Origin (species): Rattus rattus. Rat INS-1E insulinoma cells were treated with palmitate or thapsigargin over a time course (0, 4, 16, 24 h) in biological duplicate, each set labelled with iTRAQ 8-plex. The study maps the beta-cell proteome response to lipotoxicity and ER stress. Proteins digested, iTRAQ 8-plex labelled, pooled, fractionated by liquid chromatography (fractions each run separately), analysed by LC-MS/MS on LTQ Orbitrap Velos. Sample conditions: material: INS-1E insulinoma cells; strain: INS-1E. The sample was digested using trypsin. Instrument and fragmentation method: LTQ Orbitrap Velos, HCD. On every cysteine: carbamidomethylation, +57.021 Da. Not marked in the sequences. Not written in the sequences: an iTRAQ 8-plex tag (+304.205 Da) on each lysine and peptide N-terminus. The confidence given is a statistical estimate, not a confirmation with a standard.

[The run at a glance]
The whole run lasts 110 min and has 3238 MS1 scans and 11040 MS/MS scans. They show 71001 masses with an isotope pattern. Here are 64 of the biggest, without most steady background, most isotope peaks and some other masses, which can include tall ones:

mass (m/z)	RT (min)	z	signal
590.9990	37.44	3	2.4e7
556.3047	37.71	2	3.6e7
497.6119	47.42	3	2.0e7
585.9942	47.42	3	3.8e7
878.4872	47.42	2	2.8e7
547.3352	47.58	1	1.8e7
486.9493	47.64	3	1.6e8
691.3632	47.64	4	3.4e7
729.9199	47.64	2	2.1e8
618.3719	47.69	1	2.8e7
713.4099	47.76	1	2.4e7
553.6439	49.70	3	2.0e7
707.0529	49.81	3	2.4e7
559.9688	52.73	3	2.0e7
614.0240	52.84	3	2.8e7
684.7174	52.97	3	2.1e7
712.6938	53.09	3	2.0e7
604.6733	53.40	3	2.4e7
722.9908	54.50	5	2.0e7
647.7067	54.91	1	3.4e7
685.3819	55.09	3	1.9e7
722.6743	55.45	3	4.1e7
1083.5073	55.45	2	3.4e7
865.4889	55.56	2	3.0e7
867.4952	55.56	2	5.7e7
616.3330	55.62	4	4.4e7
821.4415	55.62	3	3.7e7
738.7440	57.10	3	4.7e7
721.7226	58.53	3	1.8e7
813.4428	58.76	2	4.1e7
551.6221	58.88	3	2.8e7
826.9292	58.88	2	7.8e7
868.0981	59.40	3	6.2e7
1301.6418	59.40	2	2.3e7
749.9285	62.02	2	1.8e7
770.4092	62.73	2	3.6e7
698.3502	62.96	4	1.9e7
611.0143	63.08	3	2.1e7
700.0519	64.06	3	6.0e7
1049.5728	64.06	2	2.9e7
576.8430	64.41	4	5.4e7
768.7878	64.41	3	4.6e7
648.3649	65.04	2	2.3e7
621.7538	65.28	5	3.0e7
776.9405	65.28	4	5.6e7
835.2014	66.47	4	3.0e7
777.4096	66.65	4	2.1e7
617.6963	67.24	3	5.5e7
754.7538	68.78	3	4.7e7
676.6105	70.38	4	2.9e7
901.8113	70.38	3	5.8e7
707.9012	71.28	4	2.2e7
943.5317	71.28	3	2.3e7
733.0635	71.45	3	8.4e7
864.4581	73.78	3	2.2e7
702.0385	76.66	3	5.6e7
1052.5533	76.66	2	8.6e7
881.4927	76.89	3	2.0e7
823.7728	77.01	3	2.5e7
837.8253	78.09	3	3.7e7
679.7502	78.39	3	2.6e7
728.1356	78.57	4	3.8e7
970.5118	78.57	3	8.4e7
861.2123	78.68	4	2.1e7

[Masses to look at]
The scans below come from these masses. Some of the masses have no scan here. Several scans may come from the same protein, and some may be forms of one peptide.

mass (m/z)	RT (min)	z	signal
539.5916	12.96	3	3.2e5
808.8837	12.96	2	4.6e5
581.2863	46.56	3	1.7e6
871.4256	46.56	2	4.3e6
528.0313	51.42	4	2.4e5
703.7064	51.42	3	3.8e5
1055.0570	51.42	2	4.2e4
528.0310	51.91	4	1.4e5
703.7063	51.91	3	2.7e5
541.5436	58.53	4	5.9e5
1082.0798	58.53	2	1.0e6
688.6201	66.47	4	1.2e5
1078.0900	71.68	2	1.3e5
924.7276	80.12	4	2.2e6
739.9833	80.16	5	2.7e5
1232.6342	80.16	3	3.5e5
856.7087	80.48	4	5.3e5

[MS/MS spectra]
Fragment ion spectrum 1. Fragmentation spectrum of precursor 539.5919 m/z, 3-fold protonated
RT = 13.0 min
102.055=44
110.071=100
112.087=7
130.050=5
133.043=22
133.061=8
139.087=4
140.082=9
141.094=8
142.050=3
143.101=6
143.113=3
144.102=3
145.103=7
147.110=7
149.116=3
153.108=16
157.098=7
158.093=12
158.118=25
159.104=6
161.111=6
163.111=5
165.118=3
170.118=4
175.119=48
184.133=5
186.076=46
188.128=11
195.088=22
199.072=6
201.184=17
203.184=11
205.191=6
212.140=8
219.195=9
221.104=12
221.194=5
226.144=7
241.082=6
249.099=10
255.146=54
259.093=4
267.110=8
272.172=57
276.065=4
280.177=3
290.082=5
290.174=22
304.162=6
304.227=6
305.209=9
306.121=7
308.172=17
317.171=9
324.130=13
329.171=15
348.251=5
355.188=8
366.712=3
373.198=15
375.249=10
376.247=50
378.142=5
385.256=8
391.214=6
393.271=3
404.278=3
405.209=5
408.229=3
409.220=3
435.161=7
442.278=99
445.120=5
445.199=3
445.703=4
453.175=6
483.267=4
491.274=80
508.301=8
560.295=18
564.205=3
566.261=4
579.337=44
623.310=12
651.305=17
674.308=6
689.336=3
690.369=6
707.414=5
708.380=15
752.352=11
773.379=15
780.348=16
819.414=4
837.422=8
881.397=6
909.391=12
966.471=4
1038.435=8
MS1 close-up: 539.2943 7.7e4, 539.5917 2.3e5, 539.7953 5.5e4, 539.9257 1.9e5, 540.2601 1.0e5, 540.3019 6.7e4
Sequences that fit:
1. ADCEEEHGIPR: 99%
Peak annotations: 102.055 = immonium E, 110.071 = immonium H, 112.087 = immonium R-17, 133.043 = immonium C(cam), 158.093 = y1-17, 175.119 = y1, 195.088 = internal HG, 241.082 = internal EE-18, 249.099 = internal EH-18, 255.146 = y2-17, 259.093 = internal EE, 267.110 = internal EH, 272.172 = y2, 276.065 = internal DC, 290.082 = internal CE, 290.174 = y5^2+, 305.209 = cleaved tag, 306.121 = internal EHG-18, 308.172 = internal HGI, 324.130 = internal EHG, 348.251 = a1, 376.247 = b1, 385.256 = y3, 442.278 = y4, 453.175 = internal EEHG, 491.274 = b2, 579.337 = y5, 623.310 = a3, 651.305 = b3, 690.369 = y6-18, 708.380 = y6, 752.352 = a4, 780.348 = b4, 819.414 = y7-18, 837.422 = y7, 881.397 = a5, 909.391 = b5, 966.471 = y8, 1038.435 = b6

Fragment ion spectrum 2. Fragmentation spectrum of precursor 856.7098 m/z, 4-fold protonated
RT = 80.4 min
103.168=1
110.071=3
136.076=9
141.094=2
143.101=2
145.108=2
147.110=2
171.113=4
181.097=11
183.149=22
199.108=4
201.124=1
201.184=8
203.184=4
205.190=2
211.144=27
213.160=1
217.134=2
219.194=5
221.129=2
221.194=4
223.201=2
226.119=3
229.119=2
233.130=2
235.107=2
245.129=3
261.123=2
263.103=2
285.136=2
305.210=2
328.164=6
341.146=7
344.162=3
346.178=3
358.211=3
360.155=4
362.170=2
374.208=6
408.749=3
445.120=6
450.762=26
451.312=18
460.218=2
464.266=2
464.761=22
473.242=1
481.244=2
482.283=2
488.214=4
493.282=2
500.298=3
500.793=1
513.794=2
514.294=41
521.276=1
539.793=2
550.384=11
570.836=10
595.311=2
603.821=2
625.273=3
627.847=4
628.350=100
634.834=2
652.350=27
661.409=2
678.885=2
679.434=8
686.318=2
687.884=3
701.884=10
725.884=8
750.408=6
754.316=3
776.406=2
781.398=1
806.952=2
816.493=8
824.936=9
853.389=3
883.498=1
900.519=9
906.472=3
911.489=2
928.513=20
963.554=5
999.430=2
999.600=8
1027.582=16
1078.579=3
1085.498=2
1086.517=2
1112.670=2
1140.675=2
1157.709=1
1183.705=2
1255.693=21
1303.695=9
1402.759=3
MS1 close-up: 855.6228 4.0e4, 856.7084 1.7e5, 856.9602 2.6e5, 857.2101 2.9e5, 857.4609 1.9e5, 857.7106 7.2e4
Sequences that fit:
1. RAE[Dehydrated]DGIVLDFPLYPTFPQDFHEVK: 45%
2. RAED[Dehydrated]GIVLDFPLYPTFPQDFHEVK: 40%
These differ only in where the modification sits.
Peak annotations (first sequence): 110.071 = immonium H, 136.076 = immonium Y, 171.113 = internal GI, 181.097 = internal PT-18, 183.149 = internal PL-28, 199.108 = internal PT, 201.124 = internal LD-28, 211.144 = internal PL, 213.160 = internal IV, 217.134 = internal FP-28, 226.119 = internal PQ, 229.119 = internal LD, 233.130 = internal YP-28, 235.107 = internal DF-28, 245.129 = internal FP, 261.123 = internal YP, 263.103 = internal DF, 285.136 = internal FH, 305.210 = cleaved tag, 328.164 = internal PTF-18, 341.146 = internal PQD, 344.162 = internal YPT-18, 346.178 = internal PTF, 358.211 = internal FPL, 360.155 = internal DFP, 362.170 = internal YPT, 374.208 = internal PLY, 408.749 = y4^2+, 451.312 = y1, 464.761 = b6^2+, 473.242 = internal LDFP, 482.283 = y5^2+, 488.214 = internal FPQD, 514.294 = b7^2+, 521.276 = internal FPLY, 539.793 = y6^2+, 550.384 = y2, 570.836 = b8^2+, 595.311 = y7-17^2+, 603.821 = y7^2+, 625.273 = internal PQDFH, 628.350 = b9^2+, 652.350 = y8^2+, 661.409 = y3-18, 679.434 = y3, 686.318 = internal PTFPQD, 701.884 = b10^2+, 725.884 = y9^2+, 750.408 = b11^2+, 754.316 = internal PQDFHE, 776.406 = y10^2+, 806.952 = b12^2+, 816.493 = y4, 824.936 = y11^2+, 900.519 = a6, 906.472 = y12^2+, 911.489 = b6-17, 928.513 = b6, 963.554 = y5, 999.600 = a7, 1027.582 = b7, 1078.579 = y6, 1112.670 = a8, 1140.675 = b8, 1255.693 = b9, 1303.695 = y8, 1402.759 = b10

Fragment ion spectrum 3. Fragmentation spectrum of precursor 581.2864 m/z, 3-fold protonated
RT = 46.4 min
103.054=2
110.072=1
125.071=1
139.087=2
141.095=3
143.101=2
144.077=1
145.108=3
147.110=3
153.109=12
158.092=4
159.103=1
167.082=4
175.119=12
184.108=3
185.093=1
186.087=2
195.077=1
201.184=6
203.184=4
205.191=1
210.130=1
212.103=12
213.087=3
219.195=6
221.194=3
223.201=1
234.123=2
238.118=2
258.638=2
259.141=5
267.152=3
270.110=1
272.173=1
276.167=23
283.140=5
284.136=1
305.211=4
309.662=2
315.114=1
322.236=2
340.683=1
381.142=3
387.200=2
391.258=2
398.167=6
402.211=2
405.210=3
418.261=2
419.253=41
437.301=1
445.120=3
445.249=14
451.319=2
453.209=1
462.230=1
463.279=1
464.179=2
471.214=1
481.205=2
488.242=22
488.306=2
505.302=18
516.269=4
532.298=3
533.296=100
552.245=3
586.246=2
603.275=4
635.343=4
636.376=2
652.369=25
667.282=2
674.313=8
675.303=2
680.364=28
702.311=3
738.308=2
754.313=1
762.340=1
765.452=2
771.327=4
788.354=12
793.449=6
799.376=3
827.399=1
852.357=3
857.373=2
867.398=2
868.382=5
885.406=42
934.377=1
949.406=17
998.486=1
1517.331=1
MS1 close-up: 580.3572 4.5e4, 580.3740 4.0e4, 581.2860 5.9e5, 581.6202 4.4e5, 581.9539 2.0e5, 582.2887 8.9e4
Sequences that fit:
1. NNFLPNADM[Oxidation]ETR: 99%
Peak annotations: 158.092 = y1-17, 175.119 = y1, 184.108 = internal PN-28, 186.087 = internal NA, 212.103 = internal PN, 259.141 = y2-17, 276.167 = y2, 283.140 = internal PNA, 305.211 = cleaved tag, 387.200 = y3-18, 391.258 = a1, 398.167 = internal PNAD, 405.210 = y3, 419.253 = b1, 488.242 = y4-64, 505.302 = a2, 516.269 = b2-17, 533.296 = b2, 552.245 = y4, 603.275 = y5-64, 652.369 = a3, 674.313 = y6-64, 680.364 = b3, 738.308 = y6, 765.452 = a4, 788.354 = y7-64, 793.449 = b4, 852.357 = y7, 885.406 = y8-64, 949.406 = y8, 998.486 = y9-64

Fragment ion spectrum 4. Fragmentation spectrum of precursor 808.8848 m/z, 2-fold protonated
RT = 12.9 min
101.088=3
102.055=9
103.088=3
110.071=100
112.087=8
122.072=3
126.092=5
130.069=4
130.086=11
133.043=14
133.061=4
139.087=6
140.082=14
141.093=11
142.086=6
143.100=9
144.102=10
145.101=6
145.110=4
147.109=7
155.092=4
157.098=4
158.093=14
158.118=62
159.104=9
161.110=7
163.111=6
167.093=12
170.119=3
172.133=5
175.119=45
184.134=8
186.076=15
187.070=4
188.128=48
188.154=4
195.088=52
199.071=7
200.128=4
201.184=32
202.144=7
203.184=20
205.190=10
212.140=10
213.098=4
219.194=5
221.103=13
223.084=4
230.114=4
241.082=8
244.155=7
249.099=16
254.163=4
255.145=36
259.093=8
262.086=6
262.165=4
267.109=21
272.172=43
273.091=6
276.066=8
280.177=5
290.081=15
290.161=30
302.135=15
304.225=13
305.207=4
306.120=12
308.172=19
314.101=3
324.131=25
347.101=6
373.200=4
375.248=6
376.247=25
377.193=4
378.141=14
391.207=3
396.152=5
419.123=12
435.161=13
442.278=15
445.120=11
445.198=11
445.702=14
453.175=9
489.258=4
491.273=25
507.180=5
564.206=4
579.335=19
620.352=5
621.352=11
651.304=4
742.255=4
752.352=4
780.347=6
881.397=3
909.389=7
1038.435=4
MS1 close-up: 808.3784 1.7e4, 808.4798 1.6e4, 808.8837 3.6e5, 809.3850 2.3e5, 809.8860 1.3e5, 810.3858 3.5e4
Same neutral mass as scan 1, in a different charge state and at about the same time. Shared peaks include scan 1's b3, b4, b5, b6, y1, y2, y4 and y5.
Sequences that fit:
1. ADCEEEHGIPR: 99%
Peak annotations: 102.055 = immonium E, 110.071 = immonium H, 112.087 = immonium R-17, 133.043 = immonium C(cam), 158.093 = y1-17, 175.119 = y1, 254.163 = y2-18, 255.145 = y2-17, 272.172 = y2, 305.207 = cleaved tag, 306.120 = internal EHG-18, 308.172 = internal HGI, 324.131 = internal EHG, 376.247 = b1, 378.141 = internal EEH-18, 396.152 = internal EEH, 419.123 = internal CEE, 442.278 = y4, 453.175 = internal EEHG, 491.273 = b2, 579.335 = y5, 651.304 = b3, 752.352 = a4, 780.347 = b4, 881.397 = a5, 909.389 = b5, 1038.435 = b6

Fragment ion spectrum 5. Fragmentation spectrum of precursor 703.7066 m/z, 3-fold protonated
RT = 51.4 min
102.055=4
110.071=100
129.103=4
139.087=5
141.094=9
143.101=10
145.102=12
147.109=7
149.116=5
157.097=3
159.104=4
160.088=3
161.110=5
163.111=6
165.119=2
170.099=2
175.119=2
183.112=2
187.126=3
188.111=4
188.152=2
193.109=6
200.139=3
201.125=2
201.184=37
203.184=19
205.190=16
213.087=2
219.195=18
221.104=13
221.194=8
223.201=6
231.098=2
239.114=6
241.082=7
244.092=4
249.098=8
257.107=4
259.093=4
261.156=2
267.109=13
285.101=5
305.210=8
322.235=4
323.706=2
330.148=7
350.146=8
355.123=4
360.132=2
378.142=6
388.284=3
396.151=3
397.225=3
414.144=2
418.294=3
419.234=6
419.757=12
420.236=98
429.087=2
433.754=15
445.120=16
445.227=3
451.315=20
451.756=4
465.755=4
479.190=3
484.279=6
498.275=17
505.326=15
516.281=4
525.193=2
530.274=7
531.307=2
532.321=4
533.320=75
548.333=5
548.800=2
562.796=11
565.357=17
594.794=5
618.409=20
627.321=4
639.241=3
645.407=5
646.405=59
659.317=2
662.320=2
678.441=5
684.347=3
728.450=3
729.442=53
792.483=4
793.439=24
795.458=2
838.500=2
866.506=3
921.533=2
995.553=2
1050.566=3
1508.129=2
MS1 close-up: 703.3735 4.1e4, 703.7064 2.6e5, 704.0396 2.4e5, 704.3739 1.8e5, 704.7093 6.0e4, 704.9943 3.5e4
Sequences that fit:
1. DLIM[Oxidation]HEEENLNK: 99%
Peak annotations: 102.055 = immonium E, 110.071 = immonium H, 231.098 = internal EE-28, 239.114 = internal HE-28, 241.082 = internal EE-18, 244.092 = internal EN, 249.098 = internal HE-18, 257.107 = internal M[Oxidation]H-28, 259.093 = internal EE, 267.109 = internal HE, 285.101 = internal M[Oxidation]H, 305.210 = cleaved tag, 378.142 = internal HEE-18, 396.151 = internal HEE, 414.144 = internal M[Oxidation]HE, 420.236 = b1, 451.315 = y1, 465.755 = b5^2+, 505.326 = a2, 525.193 = internal HEEE, 530.274 = b6^2+, 533.320 = b2, 548.333 = y2-17, 565.357 = y2, 594.794 = b7^2+, 618.409 = a3, 646.405 = b3, 659.317 = b8^2+, 678.441 = y3, 729.442 = b4-64, 792.483 = y4, 793.439 = b4, 866.506 = b5-64, 921.533 = y5, 995.553 = b6-64, 1050.566 = y6

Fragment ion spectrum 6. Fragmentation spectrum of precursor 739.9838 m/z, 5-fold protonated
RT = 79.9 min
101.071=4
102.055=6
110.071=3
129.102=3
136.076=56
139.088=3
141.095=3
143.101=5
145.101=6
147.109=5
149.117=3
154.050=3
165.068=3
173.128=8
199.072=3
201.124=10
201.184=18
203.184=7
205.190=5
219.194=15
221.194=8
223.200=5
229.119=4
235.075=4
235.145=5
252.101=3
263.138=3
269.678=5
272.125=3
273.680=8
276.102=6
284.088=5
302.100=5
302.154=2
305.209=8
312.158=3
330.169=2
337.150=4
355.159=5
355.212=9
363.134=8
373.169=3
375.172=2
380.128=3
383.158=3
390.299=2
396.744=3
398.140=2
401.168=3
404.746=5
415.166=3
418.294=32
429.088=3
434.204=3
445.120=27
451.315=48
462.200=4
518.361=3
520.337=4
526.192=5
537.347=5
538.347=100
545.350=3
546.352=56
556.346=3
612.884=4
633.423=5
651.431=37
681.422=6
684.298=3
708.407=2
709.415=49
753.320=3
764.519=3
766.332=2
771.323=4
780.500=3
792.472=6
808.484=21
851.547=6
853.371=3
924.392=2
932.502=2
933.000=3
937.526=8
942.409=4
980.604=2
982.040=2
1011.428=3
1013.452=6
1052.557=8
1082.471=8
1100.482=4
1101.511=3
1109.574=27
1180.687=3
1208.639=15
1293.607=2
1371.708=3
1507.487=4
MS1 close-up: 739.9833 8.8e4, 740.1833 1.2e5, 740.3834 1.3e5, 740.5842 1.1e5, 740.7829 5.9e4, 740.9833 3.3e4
Sequences that fit:
1. LQYVEDGVYSM[Oxidation]QVASASHTESLESLLSK: 99%
Peak annotations: 101.071 = immonium Q, 102.055 = immonium E, 110.071 = immonium H, 136.076 = immonium Y, 173.128 = internal SL-28, 201.124 = internal SL, 229.119 = internal VE, 235.075 = internal SM[Oxidation], 235.145 = internal YV-28, 263.138 = internal YV, 269.678 = y2^2+, 272.125 = internal DGV, 276.102 = internal M[Oxidation]Q, 284.088 = internal EDG-18, 302.100 = internal EDG, 305.209 = cleaved tag, 312.158 = internal ESL-18, 330.169 = internal ESL, 363.134 = internal SM[Oxidation]Q, 375.172 = internal M[Oxidation]QV, 380.128 = internal YSM[Oxidation]-18, 390.299 = a1, 398.140 = internal YSM[Oxidation], 401.168 = internal VEDG, 418.294 = b1, 451.315 = y1, 462.200 = internal SM[Oxidation]QV, 518.361 = a2, 520.337 = y2-18, 526.192 = internal YSM[Oxidation]Q, 538.347 = y2, 546.352 = b2, 633.423 = y3-18, 651.431 = y3, 681.422 = a3, 709.415 = b3, 764.519 = y4, 808.484 = b4, 851.547 = y5, 932.502 = y15^2+, 933.000 = y15^2+ M+1, 937.526 = b5, 982.040 = y16^2+, 1052.557 = b6, 1109.574 = b7, 1208.639 = b8, 1293.607 = b21-17^2+, 1371.708 = b9

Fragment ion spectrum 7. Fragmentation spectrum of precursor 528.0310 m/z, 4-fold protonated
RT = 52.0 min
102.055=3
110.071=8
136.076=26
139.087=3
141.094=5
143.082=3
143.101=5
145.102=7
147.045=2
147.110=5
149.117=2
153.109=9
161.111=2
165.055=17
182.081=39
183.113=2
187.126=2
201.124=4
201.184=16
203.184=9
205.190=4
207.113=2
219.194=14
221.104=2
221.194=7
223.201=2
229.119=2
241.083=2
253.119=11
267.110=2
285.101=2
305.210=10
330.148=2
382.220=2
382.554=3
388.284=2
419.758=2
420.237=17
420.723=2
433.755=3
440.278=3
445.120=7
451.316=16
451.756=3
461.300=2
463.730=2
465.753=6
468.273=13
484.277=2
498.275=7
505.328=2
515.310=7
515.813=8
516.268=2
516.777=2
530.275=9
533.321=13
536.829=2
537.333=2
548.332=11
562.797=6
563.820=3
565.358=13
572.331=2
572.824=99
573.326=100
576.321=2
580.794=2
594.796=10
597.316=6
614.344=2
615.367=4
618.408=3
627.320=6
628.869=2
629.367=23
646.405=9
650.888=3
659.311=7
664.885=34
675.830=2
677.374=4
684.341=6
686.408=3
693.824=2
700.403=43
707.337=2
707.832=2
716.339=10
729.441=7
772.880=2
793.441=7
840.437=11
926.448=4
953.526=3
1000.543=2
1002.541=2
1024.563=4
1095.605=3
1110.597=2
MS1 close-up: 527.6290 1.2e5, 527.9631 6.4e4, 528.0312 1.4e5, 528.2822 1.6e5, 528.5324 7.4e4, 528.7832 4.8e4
The same neutral mass as scan 5, in a different charge state. Recurring here: that scan's b3, b4, b5^2+, b6^2+, b7^2+, b8^2+, y1 and y2.
Sequences that fit:
1. DLIM[Oxidation]HEEENLNK: 99%
Peak annotations: 102.055 = immonium E, 110.071 = immonium H, 305.210 = cleaved tag, 420.237 = b1, 451.316 = y1, 465.753 = b5^2+, 505.328 = a2, 515.310 = b2-18, 516.777 = y6-18^2+, 530.275 = b6^2+, 533.321 = b2, 548.332 = y2-17, 565.358 = y2, 594.796 = b7^2+, 618.408 = a3, 646.405 = b3, 659.311 = b8^2+, 707.337 = b9-18^2+, 707.832 = b9-18^2+ M+1, 716.339 = b9^2+, 729.441 = b4-64, 772.880 = b10^2+, 793.441 = b4

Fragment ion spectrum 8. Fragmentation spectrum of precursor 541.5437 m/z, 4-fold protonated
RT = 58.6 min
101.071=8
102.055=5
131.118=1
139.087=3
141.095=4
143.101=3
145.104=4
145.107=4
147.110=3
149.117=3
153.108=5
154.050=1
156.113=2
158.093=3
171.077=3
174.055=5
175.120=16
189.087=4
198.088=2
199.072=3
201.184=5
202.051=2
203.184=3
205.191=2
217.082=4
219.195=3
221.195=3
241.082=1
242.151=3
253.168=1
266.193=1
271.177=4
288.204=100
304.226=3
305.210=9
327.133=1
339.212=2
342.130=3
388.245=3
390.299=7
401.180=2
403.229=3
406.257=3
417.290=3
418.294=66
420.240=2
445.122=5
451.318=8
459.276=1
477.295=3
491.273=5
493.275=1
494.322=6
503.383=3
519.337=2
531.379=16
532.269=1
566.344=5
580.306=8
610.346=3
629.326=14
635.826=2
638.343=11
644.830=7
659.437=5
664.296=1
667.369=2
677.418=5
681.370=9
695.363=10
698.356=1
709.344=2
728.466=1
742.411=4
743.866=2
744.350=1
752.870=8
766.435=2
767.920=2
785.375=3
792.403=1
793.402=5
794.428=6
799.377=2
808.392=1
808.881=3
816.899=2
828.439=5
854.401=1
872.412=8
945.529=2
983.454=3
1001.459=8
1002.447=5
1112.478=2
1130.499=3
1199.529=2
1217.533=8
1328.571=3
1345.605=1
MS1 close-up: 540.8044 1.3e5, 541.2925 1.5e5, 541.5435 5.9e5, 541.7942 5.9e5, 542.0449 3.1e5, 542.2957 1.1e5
Sequences that fit:
1. LLQSEESSSRLPEDIR: 99%
Peak annotations: 101.071 = immonium Q, 102.055 = immonium E, 158.093 = y1-17, 175.120 = y1, 189.087 = internal SE-28, 199.072 = internal SE-18, 217.082 = internal SE, 242.151 = internal LQ, 271.177 = y2-17, 288.204 = y2, 305.210 = cleaved tag, 342.130 = internal PED, 390.299 = a1, 403.229 = y3, 418.294 = b1, 493.275 = y8^2+, 503.383 = a2, 531.379 = b2, 532.269 = y4, 580.306 = y10^2+, 629.326 = y5, 635.826 = y11-18^2+, 644.830 = y11^2+, 659.437 = b3, 709.344 = y12^2+, 728.466 = b4-18, 742.411 = y6, 743.866 = y13-18^2+, 744.350 = y13-17^2+, 752.870 = y13^2+, 767.920 = b11^2+, 808.392 = y14-17^2+, 816.899 = y14^2+

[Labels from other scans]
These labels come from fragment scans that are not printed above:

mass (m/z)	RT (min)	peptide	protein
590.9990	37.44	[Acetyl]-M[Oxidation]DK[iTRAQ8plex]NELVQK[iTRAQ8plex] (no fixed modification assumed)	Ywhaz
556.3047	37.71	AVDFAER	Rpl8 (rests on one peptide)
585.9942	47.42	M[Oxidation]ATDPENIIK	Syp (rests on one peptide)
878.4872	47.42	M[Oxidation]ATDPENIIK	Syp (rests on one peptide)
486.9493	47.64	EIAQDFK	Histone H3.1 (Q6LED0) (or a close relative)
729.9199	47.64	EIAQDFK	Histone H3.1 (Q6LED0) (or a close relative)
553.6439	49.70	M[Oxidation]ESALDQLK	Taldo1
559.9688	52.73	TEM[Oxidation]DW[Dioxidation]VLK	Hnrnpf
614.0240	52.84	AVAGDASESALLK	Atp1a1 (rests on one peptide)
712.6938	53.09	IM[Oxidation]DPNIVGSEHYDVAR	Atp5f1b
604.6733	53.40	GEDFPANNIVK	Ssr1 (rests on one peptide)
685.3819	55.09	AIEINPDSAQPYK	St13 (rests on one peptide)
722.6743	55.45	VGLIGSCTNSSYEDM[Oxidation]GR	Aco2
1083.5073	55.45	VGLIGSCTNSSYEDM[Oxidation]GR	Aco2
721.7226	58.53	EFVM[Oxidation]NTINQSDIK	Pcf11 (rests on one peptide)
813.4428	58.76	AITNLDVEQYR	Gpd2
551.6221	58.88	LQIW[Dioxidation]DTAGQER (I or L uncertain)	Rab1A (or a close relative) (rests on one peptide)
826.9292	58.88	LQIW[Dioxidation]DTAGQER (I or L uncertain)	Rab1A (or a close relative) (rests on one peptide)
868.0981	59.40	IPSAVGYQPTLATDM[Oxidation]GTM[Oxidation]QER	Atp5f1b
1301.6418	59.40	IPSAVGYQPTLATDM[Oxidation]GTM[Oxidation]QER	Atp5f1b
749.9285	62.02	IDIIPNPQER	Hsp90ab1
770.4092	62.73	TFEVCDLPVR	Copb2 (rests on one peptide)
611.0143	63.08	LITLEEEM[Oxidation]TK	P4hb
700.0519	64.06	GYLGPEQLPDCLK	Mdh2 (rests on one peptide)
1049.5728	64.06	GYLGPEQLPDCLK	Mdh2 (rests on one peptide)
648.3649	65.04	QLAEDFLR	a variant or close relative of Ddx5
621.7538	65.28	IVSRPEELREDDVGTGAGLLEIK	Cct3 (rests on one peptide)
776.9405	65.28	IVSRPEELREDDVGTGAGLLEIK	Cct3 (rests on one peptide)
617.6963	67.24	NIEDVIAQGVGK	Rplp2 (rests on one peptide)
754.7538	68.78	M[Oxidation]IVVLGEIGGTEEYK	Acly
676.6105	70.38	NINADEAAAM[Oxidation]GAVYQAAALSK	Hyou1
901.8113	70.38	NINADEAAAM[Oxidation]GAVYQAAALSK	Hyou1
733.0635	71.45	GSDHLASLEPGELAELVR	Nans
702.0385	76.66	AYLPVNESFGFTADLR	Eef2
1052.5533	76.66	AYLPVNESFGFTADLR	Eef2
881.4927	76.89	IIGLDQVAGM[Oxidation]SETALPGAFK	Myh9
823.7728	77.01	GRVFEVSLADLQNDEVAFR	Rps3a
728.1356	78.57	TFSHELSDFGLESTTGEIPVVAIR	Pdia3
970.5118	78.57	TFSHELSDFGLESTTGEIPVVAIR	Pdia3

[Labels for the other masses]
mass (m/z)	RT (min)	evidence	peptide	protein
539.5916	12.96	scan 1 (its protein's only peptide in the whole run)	ADCEEEHGIPR	Ppa2 (rests on one peptide)
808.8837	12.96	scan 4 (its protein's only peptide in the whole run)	ADCEEEHGIPR	Ppa2 (rests on one peptide)
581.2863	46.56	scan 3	NNFLPNADM[Oxidation]ETR	Usp9x
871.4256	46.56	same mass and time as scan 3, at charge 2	NNFLPNADM[Oxidation]ETR	Usp9x
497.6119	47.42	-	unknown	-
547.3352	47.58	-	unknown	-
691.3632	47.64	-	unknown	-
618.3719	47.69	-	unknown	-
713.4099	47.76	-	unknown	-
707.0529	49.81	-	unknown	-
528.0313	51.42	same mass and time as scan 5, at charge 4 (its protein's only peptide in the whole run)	DLIM[Oxidation]HEEENLNK	Syne2 (rests on one peptide)
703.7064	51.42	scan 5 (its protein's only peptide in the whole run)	DLIM[Oxidation]HEEENLNK	Syne2 (rests on one peptide)
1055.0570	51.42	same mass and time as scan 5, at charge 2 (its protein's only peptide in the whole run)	DLIM[Oxidation]HEEENLNK	Syne2 (rests on one peptide)
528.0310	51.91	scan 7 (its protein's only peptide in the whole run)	DLIM[Oxidation]HEEENLNK	Syne2 (rests on one peptide)
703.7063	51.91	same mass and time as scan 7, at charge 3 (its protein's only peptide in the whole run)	DLIM[Oxidation]HEEENLNK	Syne2 (rests on one peptide)
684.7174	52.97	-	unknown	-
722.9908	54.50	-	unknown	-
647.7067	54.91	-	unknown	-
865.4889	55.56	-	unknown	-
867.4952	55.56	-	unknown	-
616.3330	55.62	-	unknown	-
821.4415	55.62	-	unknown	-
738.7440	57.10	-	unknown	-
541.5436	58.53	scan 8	LLQSEESSSRLPEDIR	Ckap4
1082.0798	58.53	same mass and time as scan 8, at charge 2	LLQSEESSSRLPEDIR	Ckap4
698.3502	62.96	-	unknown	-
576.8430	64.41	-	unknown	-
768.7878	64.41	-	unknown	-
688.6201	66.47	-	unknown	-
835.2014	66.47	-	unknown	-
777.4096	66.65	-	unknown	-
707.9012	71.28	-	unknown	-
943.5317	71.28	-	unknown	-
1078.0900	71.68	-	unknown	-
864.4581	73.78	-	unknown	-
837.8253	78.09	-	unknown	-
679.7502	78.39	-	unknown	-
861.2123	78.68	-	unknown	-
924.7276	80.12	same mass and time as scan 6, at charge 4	LQYVEDGVYSM[Oxidation]QVASASHTESLESLLSK	Ckap4
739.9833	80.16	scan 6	LQYVEDGVYSM[Oxidation]QVASASHTESLESLLSK	Ckap4
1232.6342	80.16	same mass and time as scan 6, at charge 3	LQYVEDGVYSM[Oxidation]QVASASHTESLESLLSK	Ckap4
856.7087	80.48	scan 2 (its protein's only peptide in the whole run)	RAE[Dehydrated]DGIVLDFPLYPTFPQDFHEVK (site uncertain)	Pbld (rests on one peptide)

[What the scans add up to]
- Scans 6 and 8: 2 peptides of Cytoskeleton-associated protein 4 (Ckap4, D3ZH41, Rattus norvegicus). These scans cover residues 336-351 and 393-420 of its 575 residues.